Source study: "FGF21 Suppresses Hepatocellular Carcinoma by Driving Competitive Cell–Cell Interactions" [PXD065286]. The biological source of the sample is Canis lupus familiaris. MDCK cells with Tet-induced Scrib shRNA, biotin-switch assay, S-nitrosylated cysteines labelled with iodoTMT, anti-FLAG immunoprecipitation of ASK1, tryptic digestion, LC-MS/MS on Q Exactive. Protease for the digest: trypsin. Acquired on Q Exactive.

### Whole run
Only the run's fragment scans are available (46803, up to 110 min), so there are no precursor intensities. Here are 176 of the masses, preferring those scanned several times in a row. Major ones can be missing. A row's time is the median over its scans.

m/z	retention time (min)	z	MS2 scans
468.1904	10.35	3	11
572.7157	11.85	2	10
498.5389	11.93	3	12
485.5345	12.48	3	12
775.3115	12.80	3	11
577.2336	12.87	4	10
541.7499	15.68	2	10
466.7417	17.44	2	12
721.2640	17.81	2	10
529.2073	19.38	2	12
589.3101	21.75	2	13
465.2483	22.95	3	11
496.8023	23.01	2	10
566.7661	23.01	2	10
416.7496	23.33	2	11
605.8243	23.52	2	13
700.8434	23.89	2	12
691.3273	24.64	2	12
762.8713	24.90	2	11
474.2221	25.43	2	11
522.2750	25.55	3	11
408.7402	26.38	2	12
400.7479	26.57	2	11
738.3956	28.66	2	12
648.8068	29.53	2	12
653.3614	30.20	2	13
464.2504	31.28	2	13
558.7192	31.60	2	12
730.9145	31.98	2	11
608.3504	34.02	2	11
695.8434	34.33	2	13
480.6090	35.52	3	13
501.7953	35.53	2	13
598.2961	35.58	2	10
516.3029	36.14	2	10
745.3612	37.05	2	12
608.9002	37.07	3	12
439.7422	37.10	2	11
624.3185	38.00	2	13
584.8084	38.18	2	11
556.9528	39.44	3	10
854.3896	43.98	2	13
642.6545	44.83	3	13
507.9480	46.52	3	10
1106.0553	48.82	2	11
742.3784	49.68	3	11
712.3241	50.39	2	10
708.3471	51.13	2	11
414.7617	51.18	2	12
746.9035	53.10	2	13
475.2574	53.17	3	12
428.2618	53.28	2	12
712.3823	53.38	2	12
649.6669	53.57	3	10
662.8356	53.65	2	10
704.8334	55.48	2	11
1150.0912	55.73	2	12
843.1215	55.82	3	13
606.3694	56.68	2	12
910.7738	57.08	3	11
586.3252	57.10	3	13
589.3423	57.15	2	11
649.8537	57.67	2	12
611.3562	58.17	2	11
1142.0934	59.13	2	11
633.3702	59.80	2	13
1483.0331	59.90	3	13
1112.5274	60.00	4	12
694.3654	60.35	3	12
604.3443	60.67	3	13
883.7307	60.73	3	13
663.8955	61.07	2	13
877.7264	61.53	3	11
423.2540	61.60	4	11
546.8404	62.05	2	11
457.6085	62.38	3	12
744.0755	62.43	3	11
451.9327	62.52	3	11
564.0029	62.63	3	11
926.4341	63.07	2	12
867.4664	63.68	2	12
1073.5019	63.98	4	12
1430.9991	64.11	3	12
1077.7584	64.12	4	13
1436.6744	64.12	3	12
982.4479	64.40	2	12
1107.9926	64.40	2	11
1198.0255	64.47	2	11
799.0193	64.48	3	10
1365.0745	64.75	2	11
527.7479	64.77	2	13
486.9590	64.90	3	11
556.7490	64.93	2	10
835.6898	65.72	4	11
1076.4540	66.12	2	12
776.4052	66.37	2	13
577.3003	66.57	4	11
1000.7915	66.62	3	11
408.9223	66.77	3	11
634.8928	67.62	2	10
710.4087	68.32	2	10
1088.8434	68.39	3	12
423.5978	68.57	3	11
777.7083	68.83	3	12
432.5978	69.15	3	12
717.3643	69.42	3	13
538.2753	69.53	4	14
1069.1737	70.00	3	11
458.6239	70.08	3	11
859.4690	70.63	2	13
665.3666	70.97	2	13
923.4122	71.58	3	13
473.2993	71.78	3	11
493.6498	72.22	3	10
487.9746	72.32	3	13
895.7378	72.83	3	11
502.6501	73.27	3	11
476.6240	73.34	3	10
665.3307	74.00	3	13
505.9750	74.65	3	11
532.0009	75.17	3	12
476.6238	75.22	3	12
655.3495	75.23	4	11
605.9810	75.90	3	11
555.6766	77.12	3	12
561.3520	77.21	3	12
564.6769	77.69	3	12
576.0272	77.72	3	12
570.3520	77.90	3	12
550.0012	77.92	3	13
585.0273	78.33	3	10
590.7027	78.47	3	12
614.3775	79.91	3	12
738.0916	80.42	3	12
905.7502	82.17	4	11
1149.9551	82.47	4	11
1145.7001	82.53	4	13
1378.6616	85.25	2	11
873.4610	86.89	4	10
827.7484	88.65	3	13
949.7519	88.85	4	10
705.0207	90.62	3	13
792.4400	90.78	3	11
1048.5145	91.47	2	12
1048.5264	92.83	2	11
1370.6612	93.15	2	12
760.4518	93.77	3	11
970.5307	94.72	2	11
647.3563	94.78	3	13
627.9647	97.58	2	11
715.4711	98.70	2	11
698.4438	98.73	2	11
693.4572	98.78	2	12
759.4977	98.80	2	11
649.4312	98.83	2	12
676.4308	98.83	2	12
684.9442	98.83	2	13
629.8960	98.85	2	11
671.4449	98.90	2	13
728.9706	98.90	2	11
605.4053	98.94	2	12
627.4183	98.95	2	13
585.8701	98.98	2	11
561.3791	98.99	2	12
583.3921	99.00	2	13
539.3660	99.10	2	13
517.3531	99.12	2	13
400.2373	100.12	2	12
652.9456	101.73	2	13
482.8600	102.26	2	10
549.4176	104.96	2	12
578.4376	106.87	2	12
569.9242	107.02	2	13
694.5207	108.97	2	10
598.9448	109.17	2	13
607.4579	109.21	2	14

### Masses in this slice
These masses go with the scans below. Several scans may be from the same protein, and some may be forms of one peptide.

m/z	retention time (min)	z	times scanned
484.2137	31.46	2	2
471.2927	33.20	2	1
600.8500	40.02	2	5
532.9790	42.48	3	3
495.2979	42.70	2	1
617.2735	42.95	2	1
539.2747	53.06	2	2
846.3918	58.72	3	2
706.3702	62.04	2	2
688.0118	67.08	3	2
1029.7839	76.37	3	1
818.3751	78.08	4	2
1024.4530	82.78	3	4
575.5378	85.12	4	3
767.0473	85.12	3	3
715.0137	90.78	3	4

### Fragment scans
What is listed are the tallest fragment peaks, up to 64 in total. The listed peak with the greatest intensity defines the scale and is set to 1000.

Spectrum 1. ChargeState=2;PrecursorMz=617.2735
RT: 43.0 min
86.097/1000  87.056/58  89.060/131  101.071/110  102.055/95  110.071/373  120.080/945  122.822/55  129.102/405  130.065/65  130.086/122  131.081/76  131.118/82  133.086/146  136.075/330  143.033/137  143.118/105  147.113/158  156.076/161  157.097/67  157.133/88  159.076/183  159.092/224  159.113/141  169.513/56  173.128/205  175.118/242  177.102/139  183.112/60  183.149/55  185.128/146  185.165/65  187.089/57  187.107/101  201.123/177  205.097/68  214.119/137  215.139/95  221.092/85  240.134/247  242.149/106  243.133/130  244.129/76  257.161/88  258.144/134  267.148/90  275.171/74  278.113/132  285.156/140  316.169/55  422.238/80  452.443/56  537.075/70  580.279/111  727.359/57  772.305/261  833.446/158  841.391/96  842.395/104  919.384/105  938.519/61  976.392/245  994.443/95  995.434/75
Peak identities: 147.113 y(1); 275.171 y(2); 422.238 y(3); 772.305 y(7); 919.384 y(8); 976.392 y(9); 159.076 b(2); 258.144 b(3); 129.102 y(1)-H2O; 130.086 y(1)-NH3; 257.161 y(2)-H2O; 240.134 b(3)-H2O; 131.081 a(2); 244.129 int(SVG); 101.071 immonium Q; 120.080 immonium F
Putative peptide: ASVGFGGSC[+45.9877]FQK [90%]
From: UDP-glucose 6-dehydrogenase (UGDH, A0A8P0NW90)

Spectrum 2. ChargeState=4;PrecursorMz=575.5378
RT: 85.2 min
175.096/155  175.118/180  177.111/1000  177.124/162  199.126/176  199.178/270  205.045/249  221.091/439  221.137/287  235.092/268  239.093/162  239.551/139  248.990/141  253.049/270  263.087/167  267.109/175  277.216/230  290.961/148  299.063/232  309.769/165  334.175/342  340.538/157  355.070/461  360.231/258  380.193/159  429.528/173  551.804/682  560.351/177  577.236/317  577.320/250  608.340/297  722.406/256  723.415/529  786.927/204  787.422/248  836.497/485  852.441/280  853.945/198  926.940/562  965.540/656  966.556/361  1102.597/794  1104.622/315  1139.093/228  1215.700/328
Peak identities: 175.118 y(1); 360.231 y(3); 560.351 y(5); 723.415 y(6); 836.497 y(7); 965.540 y(8); 1102.597 y(9); 551.804 y(9)^2; 608.340 y(10)^2; 722.406 y(12)^2; 786.927 y(13)^2; 852.441 y(14)^2; 926.940 y(15)^2; 221.091 b(2); 334.175 b(3); 235.092 int(IC[+45.9877]-CO); 263.087 int(IC[+45.9877]); 267.109 int(HE); 380.193 int(IHE); 787.422 y(13)^2 iso1
Putative peptide: YGIIC[+45.9877]MEDLIHEIYTVGKR [90%]
From: Large ribosomal subunit protein uL30 (RPL7, A0A8P0SDE9)

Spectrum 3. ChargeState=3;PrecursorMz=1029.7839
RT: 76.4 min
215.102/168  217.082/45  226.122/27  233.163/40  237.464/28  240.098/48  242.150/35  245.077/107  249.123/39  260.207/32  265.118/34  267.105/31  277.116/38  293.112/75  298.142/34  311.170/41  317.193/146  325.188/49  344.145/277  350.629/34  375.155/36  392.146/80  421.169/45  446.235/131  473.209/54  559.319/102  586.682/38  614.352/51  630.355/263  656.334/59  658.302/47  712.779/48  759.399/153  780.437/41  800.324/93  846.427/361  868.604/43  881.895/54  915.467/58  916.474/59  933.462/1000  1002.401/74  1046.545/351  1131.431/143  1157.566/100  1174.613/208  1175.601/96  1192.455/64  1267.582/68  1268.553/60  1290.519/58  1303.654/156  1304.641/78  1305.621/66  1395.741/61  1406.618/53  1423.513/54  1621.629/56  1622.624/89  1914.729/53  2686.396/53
Peak identities: 317.193 y(3); 446.235 y(4); 559.319 y(5); 630.355 y(6); 759.399 y(7); 846.427 y(8); 933.462 y(9); 1046.545 y(10); 1174.613 y(11); 1303.654 y(12); 215.102 b(2); 344.145 b(3); 1290.519 b(11); 1621.629 b(14); 217.082 int(SE); 242.150 int(QL); 245.077 int(DE); 249.123 int(EF-CO); 265.118 int(EY-CO); 277.116 int(EF); 293.112 int(EY); 392.146 int(DEF); 421.169 int(YEQ); 1622.624 b(14) iso1
Putative peptide: VDEFPLC[+45.9877]GHM[+15.9949]VSDEYEQLSSEALEAAR [90%]
From: Ribosomal protein L10 (RPL10, A0A8C0TBM4)

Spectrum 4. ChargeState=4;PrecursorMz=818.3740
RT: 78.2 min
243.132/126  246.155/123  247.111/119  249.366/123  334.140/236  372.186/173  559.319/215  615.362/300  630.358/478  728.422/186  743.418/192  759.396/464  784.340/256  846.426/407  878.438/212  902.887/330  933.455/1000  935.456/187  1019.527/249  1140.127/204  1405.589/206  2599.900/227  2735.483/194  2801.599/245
Against scan 3, the neutral mass is about 183.14 Da heavier. Recurring here: that scan's y(5), y(6), y(7), y(8) and y(9).
Peak identities: 246.155 y(2); 559.319 y(5); 630.358 y(6); 759.396 y(7); 846.426 y(8); 933.455 y(9); 902.887 b(16)^2; 243.132 int(LE)
Putative peptide: AKVDEFPLC[+45.9877]GHMVSDEYEQLSSEALEAAR [90%]
From: Ribosomal protein L10 (RPL10, A0A8C0TBM4)

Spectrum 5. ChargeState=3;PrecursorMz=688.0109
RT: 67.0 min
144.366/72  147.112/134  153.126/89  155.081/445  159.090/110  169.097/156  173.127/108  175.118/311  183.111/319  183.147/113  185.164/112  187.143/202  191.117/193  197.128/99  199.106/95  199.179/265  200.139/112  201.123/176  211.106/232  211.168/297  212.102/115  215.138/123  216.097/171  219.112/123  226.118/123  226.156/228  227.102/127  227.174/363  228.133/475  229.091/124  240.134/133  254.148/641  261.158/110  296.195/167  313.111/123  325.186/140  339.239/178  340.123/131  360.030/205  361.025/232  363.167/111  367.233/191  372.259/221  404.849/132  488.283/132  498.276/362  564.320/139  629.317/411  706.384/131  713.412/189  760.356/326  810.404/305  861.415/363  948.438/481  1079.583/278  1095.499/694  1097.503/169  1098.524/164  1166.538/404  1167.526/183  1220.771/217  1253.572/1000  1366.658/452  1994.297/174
Peak identities: 175.118 y(1); 498.276 y(4); 629.317 y(5); 760.356 y(6); 948.438 y(8); 1095.499 y(9); 1166.538 y(10); 1253.572 y(11); 1366.658 y(12); 810.404 y(15)^2; 228.133 b(2); 211.106 b(2)-NH3; 200.139 a(2); 254.148 int(PGV); 367.233 int(PGVI)
Putative peptide: LNNTPGVISAFSTMMSVHR [99%]
From: ATP synthase peripheral stalk subunit OSCP, mitochondrial (ATP5PO, A0A8C0MG63)

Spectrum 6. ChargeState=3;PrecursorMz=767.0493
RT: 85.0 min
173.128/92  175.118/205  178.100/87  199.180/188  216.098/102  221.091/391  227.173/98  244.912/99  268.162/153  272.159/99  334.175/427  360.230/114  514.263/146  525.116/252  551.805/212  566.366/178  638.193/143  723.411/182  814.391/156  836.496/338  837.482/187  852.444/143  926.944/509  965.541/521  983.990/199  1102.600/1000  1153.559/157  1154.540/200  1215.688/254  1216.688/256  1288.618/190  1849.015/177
The same neutral mass as scan 2, in a different charge state and at about the same time. The peaks in common include that scan's y(3), y(6), y(7), y(8), y(9), y(9)^2, y(14)^2 and y(15)^2.
Peak identities: 175.118 y(1); 360.230 y(3); 723.411 y(6); 836.496 y(7); 965.541 y(8); 1102.600 y(9); 551.805 y(9)^2; 1215.688 y(10); 852.444 y(14)^2; 926.944 y(15)^2; 221.091 b(2); 334.175 b(3); 199.180 int(II-CO); 227.173 int(II); 525.116 int(C[+45.9877]MED); 1216.688 y(10) iso1
Putative peptide: YGIIC[+45.9877]MEDLIHEIYTVGKR [90%]
From: Large ribosomal subunit protein uL30 (RPL7, A0A8P0SDE9)

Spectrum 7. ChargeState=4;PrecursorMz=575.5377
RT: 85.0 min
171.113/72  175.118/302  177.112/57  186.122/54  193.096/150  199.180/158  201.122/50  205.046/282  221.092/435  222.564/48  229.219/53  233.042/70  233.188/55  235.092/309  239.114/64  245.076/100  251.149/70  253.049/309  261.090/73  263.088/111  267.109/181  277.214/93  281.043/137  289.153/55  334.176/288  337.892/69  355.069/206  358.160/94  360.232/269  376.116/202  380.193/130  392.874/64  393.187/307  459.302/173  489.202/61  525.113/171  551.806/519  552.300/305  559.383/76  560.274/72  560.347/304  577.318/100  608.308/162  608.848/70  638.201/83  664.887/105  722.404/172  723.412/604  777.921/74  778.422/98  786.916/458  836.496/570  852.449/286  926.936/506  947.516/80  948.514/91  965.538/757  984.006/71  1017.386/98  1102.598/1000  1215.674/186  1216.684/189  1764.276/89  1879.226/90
Same precursor as scan 2 and at about the same time. The peaks in common include scan 2's y(7), y(8), y(9), y(9)^2, y(12)^2, y(13)^2, y(14)^2 and y(15)^2.
Peak identities: 175.118 y(1); 360.232 y(3); 459.302 y(4); 560.347 y(5); 723.412 y(6); 836.496 y(7); 965.538 y(8); 1102.598 y(9); 551.806 y(9)^2; 1215.674 y(10); 664.887 y(11)^2; 722.404 y(12)^2; 786.916 y(13)^2; 852.449 y(14)^2; 926.936 y(15)^2; 221.092 b(2); 334.176 b(3); 947.516 y(8)-H2O; 948.514 y(8)-NH3; 777.921 y(13)-H2O^2; 193.096 a(2); 171.113 int(GI); 186.122 int(GK); 201.122 int(TV); 235.092 int(IC[+45.9877]-CO); 239.114 int(HE-CO); 245.076 int(ED); 251.149 int(IH); 253.049 int(C[+45.9877]M-CO); 261.090 int(ME); 263.088 int(IC[+45.9877]); 267.109 int(HE); 281.043 int(C[+45.9877]M); 358.160 int(EDL); 376.116 int(MED); 380.193 int(IHE); 489.202 int(MEDL); 525.113 int(C[+45.9877]MED); 778.422 y(13)-H2O^2 iso1; 1216.684 y(10) iso1
Putative peptide: YGIIC[+45.9877]MEDLIHEIYTVGKR [90%]
From: Large ribosomal subunit protein uL30 (RPL7, A0A8P0SDE9)

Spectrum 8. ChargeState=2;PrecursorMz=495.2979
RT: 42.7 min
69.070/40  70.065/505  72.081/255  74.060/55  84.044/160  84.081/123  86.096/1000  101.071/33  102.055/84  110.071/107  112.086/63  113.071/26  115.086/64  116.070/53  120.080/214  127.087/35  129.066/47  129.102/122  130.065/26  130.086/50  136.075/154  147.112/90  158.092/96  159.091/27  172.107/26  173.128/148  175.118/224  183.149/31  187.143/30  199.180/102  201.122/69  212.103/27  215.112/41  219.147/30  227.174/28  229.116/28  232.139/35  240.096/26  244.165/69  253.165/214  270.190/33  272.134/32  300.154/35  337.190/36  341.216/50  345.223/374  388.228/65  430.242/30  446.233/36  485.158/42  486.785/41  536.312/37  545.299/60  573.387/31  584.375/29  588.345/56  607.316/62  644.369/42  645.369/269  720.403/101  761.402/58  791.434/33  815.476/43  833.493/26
Peak identities: 175.118 y(1); 232.139 y(2); 345.223 y(3); 607.316 y(5); 720.403 y(6); 270.190 b(2); 645.369 b(5); 815.476 b(7); 158.092 y(1)-NH3; 215.112 y(2)-NH3; 430.242 y(7)-NH3^2; 253.165 b(2)-NH3; 486.785 p-NH3^2; 201.122 int(DL-CO); 229.116 int(DL); 86.096 immonium L/I; 112.086 immonium R-NH3; 120.080 immonium F
Putative peptide: IRIFDLGR [99%]
From: Ribosomal protein L10 (RPL10, A0A8C0TBM4)

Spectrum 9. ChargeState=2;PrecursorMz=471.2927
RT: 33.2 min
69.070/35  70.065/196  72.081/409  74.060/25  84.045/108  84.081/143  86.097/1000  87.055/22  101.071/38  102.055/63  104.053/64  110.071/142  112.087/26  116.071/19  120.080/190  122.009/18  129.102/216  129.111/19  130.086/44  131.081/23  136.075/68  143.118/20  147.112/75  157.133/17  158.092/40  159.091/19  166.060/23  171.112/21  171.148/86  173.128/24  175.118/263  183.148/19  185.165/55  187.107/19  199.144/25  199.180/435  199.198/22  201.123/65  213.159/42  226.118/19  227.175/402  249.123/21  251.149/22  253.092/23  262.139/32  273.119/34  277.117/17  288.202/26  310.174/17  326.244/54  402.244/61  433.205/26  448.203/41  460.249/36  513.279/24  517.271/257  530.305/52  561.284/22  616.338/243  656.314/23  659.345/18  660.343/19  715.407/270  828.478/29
Peak identities: 175.118 y(1); 460.249 y(4); 517.271 y(5); 616.338 y(6); 715.407 y(7); 227.175 b(2); 326.244 b(3); 158.092 y(1)-NH3; 273.119 y(2)-NH3; 199.180 a(2); 143.118 int(GI-CO); 171.112 int(GI); 171.148 int(VV-CO); 185.165 int(LV-CO); 199.144 int(VV); 213.159 int(LV); 72.081 immonium V; 86.097 immonium L/I; 112.087 immonium R-NH3
Putative peptide: ILVVGGIDR [99%]
From: Lysine--tRNA ligase (KARS1, A0A8C0S9D2)

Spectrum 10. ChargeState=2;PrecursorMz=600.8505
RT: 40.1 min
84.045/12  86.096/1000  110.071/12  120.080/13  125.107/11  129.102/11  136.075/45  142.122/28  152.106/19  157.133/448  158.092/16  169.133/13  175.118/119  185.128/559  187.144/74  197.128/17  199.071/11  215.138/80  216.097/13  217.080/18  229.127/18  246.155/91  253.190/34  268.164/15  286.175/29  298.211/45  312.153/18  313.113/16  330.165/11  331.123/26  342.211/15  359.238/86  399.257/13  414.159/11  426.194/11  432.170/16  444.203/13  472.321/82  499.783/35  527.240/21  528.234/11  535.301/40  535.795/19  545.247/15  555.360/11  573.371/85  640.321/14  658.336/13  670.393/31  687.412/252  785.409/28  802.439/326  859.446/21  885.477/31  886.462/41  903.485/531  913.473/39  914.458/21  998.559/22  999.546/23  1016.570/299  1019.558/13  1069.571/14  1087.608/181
Peak identities: 175.118 y(1); 246.155 y(2); 359.238 y(3); 472.321 y(4); 573.371 y(5); 687.412 y(6); 802.439 y(7); 903.485 y(8); 1016.570 y(9); 1087.608 y(10); 185.128 b(2); 298.211 b(3); 399.257 b(4); 158.092 y(1)-NH3; 229.127 y(2)-NH3; 342.211 y(3)-NH3; 555.360 y(5)-H2O; 785.409 y(7)-NH3; 885.477 y(8)-H2O; 886.462 y(8)-NH3; 998.559 y(9)-H2O; 999.546 y(9)-NH3; 499.783 y(9)-H2O^2; 535.301 y(10)-H2O^2; 535.795 y(10)-NH3^2; 157.133 a(2); 187.144 int(LT-CO); 197.128 int(LT-H2O); 199.071 int(TD-H2O); 215.138 int(LT); 216.097 int(NT); 217.080 int(TD); 268.164 int(ALT-H2O); 286.175 int(ALT); 312.153 int(LTD-H2O); 313.113 int(TDN-H2O); 330.165 int(LTD); 331.123 int(TDN); 432.170 int(TDNT); 86.096 immonium L/I
Putative peptide: IALTDNTLIAR [99%]
From: Large ribosomal subunit protein uL30 (RPL7, A0A8P0SDE9)

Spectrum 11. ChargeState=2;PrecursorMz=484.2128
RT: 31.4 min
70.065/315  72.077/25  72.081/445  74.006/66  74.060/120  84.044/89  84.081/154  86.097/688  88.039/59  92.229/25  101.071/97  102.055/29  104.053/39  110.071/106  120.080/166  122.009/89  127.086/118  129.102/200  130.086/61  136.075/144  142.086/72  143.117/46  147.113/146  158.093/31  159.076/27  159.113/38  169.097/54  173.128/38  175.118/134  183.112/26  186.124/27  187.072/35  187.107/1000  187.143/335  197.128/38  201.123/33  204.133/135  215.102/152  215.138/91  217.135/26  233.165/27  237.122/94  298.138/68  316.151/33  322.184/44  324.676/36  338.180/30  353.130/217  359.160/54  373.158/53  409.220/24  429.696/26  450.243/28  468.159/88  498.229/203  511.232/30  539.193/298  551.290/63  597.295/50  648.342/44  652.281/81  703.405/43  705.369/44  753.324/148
Peak identities: 147.113 y(1); 204.133 y(2); 353.130 y(3); 468.159 y(4); 539.193 y(5); 652.281 y(6); 753.324 y(7); 215.102 b(2); 316.151 b(3); 129.102 y(1)-H2O; 130.086 y(1)-NH3; 186.124 y(2)-H2O; 298.138 b(3)-H2O; 88.039 a(1); 187.107 a(2); 159.076 int(AD-CO); 173.128 int(VT-CO); 183.112 int(VT-H2O); 187.072 int(AD); 187.143 int(TI-CO); 197.128 int(TI-H2O); 201.123 int(VT); 215.138 int(TI); 72.081 immonium V; 74.060 immonium T; 84.081 immonium K-NH3; 86.097 immonium L/I
Putative peptide: DVTIADC[+45.9877]GK [90%]
From: Peptidyl-prolyl cis-trans isomerase (PPIB, A0A8C0NPS7)

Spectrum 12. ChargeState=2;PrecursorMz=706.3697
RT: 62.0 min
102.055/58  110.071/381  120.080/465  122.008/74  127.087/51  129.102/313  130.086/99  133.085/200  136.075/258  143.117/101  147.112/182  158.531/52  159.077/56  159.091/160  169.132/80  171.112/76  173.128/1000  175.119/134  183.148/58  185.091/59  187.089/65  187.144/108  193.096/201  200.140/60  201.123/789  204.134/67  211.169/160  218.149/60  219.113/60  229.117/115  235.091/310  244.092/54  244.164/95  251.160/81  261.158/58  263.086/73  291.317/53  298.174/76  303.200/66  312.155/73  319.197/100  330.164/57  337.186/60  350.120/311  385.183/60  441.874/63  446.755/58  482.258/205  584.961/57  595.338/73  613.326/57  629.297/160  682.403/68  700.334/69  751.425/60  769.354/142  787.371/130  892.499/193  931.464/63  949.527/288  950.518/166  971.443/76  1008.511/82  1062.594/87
Peak identities: 147.112 y(1); 218.149 y(2); 319.197 y(3); 482.258 y(4); 595.338 y(5); 892.499 y(8); 446.755 y(8)^2; 949.527 y(9); 1062.594 y(10); 201.123 b(2); 350.120 b(3); 129.102 y(1)-H2O; 130.086 y(1)-NH3; 200.140 y(2)-H2O; 173.128 a(2); 298.174 int(PSL); 136.075 immonium Y
Putative peptide: SLC[+45.9877]LGPSLIYTAK [90%]
From: Succinate dehydrogenase cytochrome b560 subunit, mitochondrial (SDHC, A0A8P0TPK2)

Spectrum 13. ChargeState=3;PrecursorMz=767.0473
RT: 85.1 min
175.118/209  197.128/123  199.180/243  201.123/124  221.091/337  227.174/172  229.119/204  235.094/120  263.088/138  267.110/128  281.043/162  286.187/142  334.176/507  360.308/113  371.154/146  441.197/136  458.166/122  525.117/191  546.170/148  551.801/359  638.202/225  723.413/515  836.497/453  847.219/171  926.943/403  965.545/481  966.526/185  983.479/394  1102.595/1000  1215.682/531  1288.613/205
The same neutral mass as scan 7, at another charge and at about the same time. Recurring here: that scan's y(1), y(6), y(7), y(8), y(9), y(9)^2, y(10) and y(15)^2.
Peak identities: 175.118 y(1); 723.413 y(6); 836.497 y(7); 965.545 y(8); 1102.595 y(9); 551.801 y(9)^2; 1215.682 y(10); 926.943 y(15)^2; 983.479 y(16)^2; 221.091 b(2); 334.176 b(3); 286.187 y(2)-NH3; 199.180 int(II-CO); 201.123 int(TV); 227.174 int(II); 229.119 int(DL); 235.094 int(IC[+45.9877]-CO); 263.088 int(IC[+45.9877]); 267.110 int(HE); 281.043 int(C[+45.9877]M)
Putative peptide: YGIIC[+45.9877]MEDLIHEIYTVGKR [90%]
From: Large ribosomal subunit protein uL30 (RPL7, A0A8P0SDE9)

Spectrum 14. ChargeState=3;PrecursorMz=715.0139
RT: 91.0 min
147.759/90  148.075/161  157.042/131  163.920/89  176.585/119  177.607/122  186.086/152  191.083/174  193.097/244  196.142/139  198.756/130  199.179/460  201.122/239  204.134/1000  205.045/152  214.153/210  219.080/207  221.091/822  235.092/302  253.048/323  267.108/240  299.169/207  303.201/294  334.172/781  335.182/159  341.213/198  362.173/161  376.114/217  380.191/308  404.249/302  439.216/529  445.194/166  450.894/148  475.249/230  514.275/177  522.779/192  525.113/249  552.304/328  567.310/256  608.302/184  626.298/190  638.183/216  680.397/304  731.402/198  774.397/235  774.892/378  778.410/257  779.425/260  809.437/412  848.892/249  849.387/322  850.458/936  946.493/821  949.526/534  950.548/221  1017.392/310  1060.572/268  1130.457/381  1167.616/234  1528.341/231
Compared with scan 13, this peptide measures about 156.10 Da lighter. The peaks in common include scan 13's b(2) and b(3). Moved by the same mass, divided by the ion's charge: that scan's y(6) to 567.310 (y(5) here), y(7) to 680.397 (y(6) here), y(8) to 809.437 (y(7) here), y(9) to 946.493 (y(8) here), y(15)^2 to 848.892 (y(14)^2 here).
Peak identities: 204.134 y(2); 303.201 y(3); 404.249 y(4); 567.310 y(5); 680.397 y(6); 809.437 y(7); 946.493 y(8); 774.397 y(13)^2; 848.892 y(14)^2; 221.091 b(2); 334.172 b(3); 193.097 a(2); 376.114 int(MED); 380.191 int(IHE); 525.113 int(C[+45.9877]MED); 774.892 y(13)^2 iso1; 849.387 y(14)^2 iso1
Putative peptide: YGIIC[+45.9877]MEDLIHEIYTVGK [90%]
From: Large ribosomal subunit protein uL30 (RPL7, A0A8P0SDE9)
Likely also present: QIKPYTLMSMVANLLYEK (3+), giving 439.216 y(3); 552.304 y(4); 731.402 b(6); 779.425 y(6); 850.458 y(7); 949.526 y(8)

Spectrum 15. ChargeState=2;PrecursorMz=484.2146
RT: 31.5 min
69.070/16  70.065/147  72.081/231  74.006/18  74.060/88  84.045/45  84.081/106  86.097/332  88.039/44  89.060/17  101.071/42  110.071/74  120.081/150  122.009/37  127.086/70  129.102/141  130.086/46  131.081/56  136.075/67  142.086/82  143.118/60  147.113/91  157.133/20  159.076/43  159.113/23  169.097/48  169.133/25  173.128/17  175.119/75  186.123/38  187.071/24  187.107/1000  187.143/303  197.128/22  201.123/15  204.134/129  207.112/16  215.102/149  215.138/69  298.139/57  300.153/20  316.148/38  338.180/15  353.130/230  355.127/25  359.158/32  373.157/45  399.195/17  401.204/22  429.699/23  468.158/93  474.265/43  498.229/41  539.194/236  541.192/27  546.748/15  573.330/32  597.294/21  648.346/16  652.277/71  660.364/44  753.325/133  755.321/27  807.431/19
Same precursor as scan 11 and at about the same time. The peaks in common include that scan's b(3), y(1), y(2), y(3), y(4), y(5), y(6) and y(7).
Peak identities: 147.113 y(1); 204.134 y(2); 353.130 y(3); 468.158 y(4); 539.194 y(5); 652.277 y(6); 753.325 y(7); 215.102 b(2); 316.148 b(3); 129.102 y(1)-H2O; 130.086 y(1)-NH3; 186.123 y(2)-H2O; 298.139 b(3)-H2O; 88.039 a(1); 187.107 a(2); 159.076 int(AD-CO); 173.128 int(VT-CO); 187.071 int(AD); 187.143 int(TI-CO); 197.128 int(TI-H2O); 201.123 int(VT); 215.138 int(TI); 300.153 int(IAD); 401.204 int(TIAD); 72.081 immonium V; 74.060 immonium T; 84.081 immonium K-NH3; 86.097 immonium L/I
Putative peptide: DVTIADC[+45.9877]GK [90%]
From: Peptidyl-prolyl cis-trans isomerase (PPIB, A0A8C0NPS7)

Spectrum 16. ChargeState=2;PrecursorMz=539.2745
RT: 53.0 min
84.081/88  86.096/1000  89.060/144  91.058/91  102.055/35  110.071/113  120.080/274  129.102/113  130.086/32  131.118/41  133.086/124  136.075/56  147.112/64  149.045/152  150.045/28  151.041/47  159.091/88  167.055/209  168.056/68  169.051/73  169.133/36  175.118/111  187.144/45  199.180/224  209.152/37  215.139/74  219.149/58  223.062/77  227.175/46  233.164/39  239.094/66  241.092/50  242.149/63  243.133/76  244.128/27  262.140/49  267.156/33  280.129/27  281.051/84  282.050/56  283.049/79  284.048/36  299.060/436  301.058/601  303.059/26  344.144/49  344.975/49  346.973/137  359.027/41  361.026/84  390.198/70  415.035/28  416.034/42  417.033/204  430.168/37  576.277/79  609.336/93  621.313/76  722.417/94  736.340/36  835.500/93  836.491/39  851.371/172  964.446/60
Peak identities: 175.118 y(1); 621.313 y(5); 736.340 y(6); 851.371 y(7); 964.446 y(8); 227.175 b(2); 199.180 a(2); 344.144 int(LDD); 86.096 immonium L/I
Putative peptide: ILDDIC[+45.9877]LAR [90%]
From: Lysine--tRNA ligase (KARS1, A0A8C0S9D2)

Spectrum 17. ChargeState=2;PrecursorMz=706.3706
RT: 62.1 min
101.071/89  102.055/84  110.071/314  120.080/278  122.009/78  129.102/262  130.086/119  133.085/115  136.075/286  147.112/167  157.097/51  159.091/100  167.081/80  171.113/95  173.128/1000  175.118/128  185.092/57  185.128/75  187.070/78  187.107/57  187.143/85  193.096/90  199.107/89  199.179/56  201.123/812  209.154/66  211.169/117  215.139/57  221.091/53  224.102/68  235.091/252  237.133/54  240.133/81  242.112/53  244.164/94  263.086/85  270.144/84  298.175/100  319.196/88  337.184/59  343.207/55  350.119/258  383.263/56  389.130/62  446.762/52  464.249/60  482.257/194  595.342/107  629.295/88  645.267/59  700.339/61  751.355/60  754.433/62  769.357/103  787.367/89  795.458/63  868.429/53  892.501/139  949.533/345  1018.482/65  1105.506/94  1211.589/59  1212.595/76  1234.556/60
Same precursor as scan 12 and at about the same time. The peaks in common include that scan's b(2), b(3), y(1), y(3), y(4), y(5), y(8)^2 and y(9).
Peak identities: 147.112 y(1); 319.196 y(3); 482.257 y(4); 595.342 y(5); 795.458 y(7); 446.762 y(8)^2; 949.533 y(9); 201.123 b(2); 350.119 b(3); 129.102 y(1)-H2O; 130.086 y(1)-NH3; 464.249 y(4)-H2O; 173.128 a(2); 157.097 int(PS-CO); 167.081 int(PS-H2O); 171.113 int(LG); 185.092 int(PS); 224.102 int(GPS-H2O); 235.091 int(LC[+45.9877]-CO); 242.112 int(GPS); 263.086 int(LC[+45.9877]); 298.175 int(PSL); 136.075 immonium Y
Putative peptide: SLC[+45.9877]LGPSLIYTAK [90%]
From: Succinate dehydrogenase cytochrome b560 subunit, mitochondrial (SDHC, A0A8P0TPK2)

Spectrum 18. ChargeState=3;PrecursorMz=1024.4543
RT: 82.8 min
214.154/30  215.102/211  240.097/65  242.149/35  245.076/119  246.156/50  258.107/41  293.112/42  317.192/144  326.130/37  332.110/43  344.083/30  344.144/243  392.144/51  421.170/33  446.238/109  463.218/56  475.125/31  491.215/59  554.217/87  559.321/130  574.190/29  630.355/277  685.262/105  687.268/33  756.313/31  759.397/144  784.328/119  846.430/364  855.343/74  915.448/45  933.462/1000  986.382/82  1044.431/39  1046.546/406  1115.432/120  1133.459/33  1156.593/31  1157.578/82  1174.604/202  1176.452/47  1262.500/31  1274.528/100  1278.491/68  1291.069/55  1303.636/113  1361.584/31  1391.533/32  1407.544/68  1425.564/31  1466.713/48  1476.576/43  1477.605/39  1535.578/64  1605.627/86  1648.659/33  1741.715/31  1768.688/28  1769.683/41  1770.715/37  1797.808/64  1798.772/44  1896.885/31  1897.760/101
Compared with scan 3, the neutral mass is about 15.99 Da lighter. The peaks in common include that scan's y(5), y(6), y(7), y(8), y(9), y(10), y(11) and y(12). Moved by the same mass: that scan's b(11) to 1274.528, b(14) to 1605.627.
Peak identities: 246.156 y(2); 317.192 y(3); 446.238 y(4); 559.321 y(5); 630.355 y(6); 759.397 y(7); 846.430 y(8); 933.462 y(9); 1046.546 y(10); 1174.604 y(11); 1303.636 y(12); 1466.713 y(13); 1797.808 y(16); 1896.885 y(17); 1291.069 y(23)^2; 215.102 b(2); 344.144 b(3); 491.215 b(4); 1044.431 b(9); 1274.528 b(11); 1361.584 b(12); 1476.576 b(13); 1605.627 b(14); 1768.688 b(15); 1897.760 b(16); 915.448 y(9)-H2O; 1156.593 y(11)-H2O; 1157.578 y(11)-NH3; 326.130 b(3)-H2O; 463.218 a(4); 214.154 int(QL-CO); 240.097 int(EQ-H2O); 242.149 int(QL); 245.076 int(DE); 258.107 int(EQ); 293.112 int(EY); 332.110 int(SDE); 344.083 int(C[+45.9877]GH); 392.144 int(DEF); 421.170 int(YEQ); 475.125 int(C[+45.9877]GHM); 554.217 int(PLC[+45.9877]GH); 685.262 int(PLC[+45.9877]GHM); 1769.683 b(15) iso1
Putative peptide: VDEFPLC[+45.9877]GHMVSDEYEQLSSEALEAAR [90%]
From: Ribosomal protein L10 (RPL10, A0A8C0TBM4)

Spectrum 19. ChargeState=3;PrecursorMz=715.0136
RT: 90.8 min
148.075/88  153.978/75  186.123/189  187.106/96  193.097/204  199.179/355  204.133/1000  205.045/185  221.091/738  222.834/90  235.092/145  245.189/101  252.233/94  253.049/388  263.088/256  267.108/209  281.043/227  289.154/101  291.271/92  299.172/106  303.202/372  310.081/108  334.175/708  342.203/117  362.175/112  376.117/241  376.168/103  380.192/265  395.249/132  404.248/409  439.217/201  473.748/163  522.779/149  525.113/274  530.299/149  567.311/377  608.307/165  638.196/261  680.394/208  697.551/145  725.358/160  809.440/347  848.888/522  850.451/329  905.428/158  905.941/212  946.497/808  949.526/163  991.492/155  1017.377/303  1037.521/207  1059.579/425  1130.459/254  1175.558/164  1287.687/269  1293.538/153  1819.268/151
The same precursor as scan 14 and at about the same time. The peaks in common include scan 14's y(2), y(3), y(4), y(5), y(6), y(7), y(8) and y(14)^2.
Peak identities: 204.133 y(2); 303.202 y(3); 404.248 y(4); 567.311 y(5); 680.394 y(6); 809.440 y(7); 946.497 y(8); 473.748 y(8)^2; 1059.579 y(9); 1287.687 y(11); 848.888 y(14)^2; 905.428 y(15)^2; 221.091 b(2); 334.175 b(3); 186.123 y(2)-H2O; 187.106 y(2)-NH3; 193.097 a(2); 235.092 int(IC[+45.9877]-CO); 253.049 int(C[+45.9877]M-CO); 263.088 int(IC[+45.9877]); 267.108 int(HE); 281.043 int(C[+45.9877]M); 342.203 int(DLI); 376.117 int(MED); 376.168 int(IIC[+45.9877]); 380.192 int(IHE); 525.113 int(C[+45.9877]MED)
Putative peptide: YGIIC[+45.9877]MEDLIHEIYTVGK [90%]
From: Large ribosomal subunit protein uL30 (RPL7, A0A8P0SDE9)

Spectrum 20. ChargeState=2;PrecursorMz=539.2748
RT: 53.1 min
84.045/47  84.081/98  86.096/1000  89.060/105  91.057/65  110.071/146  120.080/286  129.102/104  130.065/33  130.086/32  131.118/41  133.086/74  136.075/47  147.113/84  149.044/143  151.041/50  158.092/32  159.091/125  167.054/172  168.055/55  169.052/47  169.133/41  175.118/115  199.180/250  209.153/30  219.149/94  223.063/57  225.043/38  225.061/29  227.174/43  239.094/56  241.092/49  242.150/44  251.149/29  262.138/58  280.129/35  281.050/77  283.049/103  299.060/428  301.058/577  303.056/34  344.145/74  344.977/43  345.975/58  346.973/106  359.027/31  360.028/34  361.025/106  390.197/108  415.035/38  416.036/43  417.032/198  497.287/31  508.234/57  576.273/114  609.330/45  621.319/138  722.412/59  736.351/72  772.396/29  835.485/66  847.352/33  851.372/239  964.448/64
Same precursor as scan 16 and at about the same time. Recurring here: scan 16's b(2), y(1), y(5), y(6), y(7) and y(8).
Peak identities: 175.118 y(1); 508.234 y(4); 621.319 y(5); 736.351 y(6); 851.372 y(7); 964.448 y(8); 227.174 b(2); 158.092 y(1)-NH3; 199.180 a(2); 344.145 int(LDD); 86.096 immonium L/I
Putative peptide: ILDDIC[+45.9877]LAR [90%]
From: Lysine--tRNA ligase (KARS1, A0A8C0S9D2)

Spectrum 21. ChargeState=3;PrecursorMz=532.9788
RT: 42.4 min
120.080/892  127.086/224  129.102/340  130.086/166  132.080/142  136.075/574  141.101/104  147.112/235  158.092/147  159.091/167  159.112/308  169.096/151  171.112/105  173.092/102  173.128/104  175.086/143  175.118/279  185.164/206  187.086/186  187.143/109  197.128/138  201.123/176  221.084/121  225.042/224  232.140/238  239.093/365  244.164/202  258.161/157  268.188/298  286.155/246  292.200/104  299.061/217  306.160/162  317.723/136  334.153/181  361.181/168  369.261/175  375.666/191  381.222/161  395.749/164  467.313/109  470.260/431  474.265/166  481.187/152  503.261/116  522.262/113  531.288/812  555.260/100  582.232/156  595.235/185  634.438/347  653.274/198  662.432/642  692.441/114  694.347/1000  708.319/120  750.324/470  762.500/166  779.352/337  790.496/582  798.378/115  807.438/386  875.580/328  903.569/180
Peak identities: 175.118 y(1); 232.140 y(2); 361.181 y(3); 474.265 y(4); 531.288 y(5); 694.347 y(6); 807.438 y(7); 369.261 b(3); 662.432 b(6); 790.496 b(7); 395.749 b(7)^2; 903.569 b(8); 158.092 y(1)-NH3; 185.164 a(2); 634.438 a(6); 762.500 a(7); 875.580 a(8); 136.075 immonium Y
Putative peptide: LVRPPVQIYGIEGR [99%]
From: ATP synthase peripheral stalk subunit OSCP, mitochondrial (ATP5PO, A0A8C0MG63)

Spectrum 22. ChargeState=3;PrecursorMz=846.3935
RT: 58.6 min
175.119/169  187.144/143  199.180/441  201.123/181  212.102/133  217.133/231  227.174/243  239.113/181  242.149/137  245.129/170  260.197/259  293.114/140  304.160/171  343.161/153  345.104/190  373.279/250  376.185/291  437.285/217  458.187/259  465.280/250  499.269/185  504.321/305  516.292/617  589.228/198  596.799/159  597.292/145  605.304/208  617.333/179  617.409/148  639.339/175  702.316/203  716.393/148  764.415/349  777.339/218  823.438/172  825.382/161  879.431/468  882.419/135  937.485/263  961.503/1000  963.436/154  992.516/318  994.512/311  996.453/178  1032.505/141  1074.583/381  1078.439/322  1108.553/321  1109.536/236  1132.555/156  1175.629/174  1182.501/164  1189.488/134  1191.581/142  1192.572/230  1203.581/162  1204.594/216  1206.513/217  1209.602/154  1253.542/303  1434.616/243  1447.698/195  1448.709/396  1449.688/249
Peak identities: 175.119 y(1); 516.292 y(4); 617.333 y(5); 764.415 y(6); 879.431 y(7); 992.516 y(8); 201.123 b(2); 996.453 b(9); 1182.501 b(11); 1253.542 b(12); 499.269 y(4)-NH3; 376.185 int(IDF)
Putative peptide: VTYHPDGPEGEAYEIDFTPPFR [90%]
From: Lysine--tRNA ligase (KARS1, A0A8C0S9D2)

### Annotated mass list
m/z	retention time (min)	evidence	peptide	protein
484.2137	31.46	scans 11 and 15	DVTIADC[+45.9877]GK	PPIB
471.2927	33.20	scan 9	ILVVGGIDR	KARS1
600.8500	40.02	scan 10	IALTDNTLIAR	RPL7
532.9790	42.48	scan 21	LVRPPVQIYGIEGR	ATP5PO
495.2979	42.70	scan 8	IRIFDLGR	RPL10
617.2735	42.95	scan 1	ASVGFGGSC[+45.9877]FQK	UGDH
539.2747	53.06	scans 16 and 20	ILDDIC[+45.9877]LAR	KARS1
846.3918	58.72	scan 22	VTYHPDGPEGEAYEIDFTPPFR	KARS1
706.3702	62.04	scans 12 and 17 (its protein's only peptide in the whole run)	SLC[+45.9877]LGPSLIYTAK	SDHC (rests on one peptide)
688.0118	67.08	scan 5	LNNTPGVISAFSTMMSVHR	ATP5PO
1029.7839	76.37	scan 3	VDEFPLC[+45.9877]GHM[+15.9949]VSDEYEQLSSEALEAAR	RPL10
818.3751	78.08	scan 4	AKVDEFPLC[+45.9877]GHMVSDEYEQLSSEALEAAR	RPL10
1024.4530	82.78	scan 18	VDEFPLC[+45.9877]GHMVSDEYEQLSSEALEAAR	RPL10
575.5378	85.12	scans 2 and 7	YGIIC[+45.9877]MEDLIHEIYTVGKR	RPL7
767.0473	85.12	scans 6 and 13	YGIIC[+45.9877]MEDLIHEIYTVGKR	RPL7
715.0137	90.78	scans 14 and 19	YGIIC[+45.9877]MEDLIHEIYTVGK	RPL7

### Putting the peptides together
- Scans 2, 6, 7, 10, 13, 14 and 19: 3 peptides of Large ribosomal subunit protein uL30 (RPL7, A0A8P0SDE9). These scans cover residues 178-188 and 193-211 of its 259 residues.
- Scans 3, 4, 8 and 18: 3 peptides of Ribosomal protein L10 (RPL10, A0A8C0TBM4). These scans cover residues 31-38 and 41-69 of its 214 residues.
- Scans 5 and 21: 2 peptides of ATP synthase peripheral stalk subunit OSCP, mitochondrial (ATP5PO, A0A8C0MG63). These scans cover residues 27-40 and 118-136 of its 194 residues.
- Scans 9, 16, 20 and 22: 3 peptides of Lysine--tRNA ligase (KARS1, A0A8C0S9D2). These scans cover residues 334-342, 399-420 and 450-458 of its 656 residues.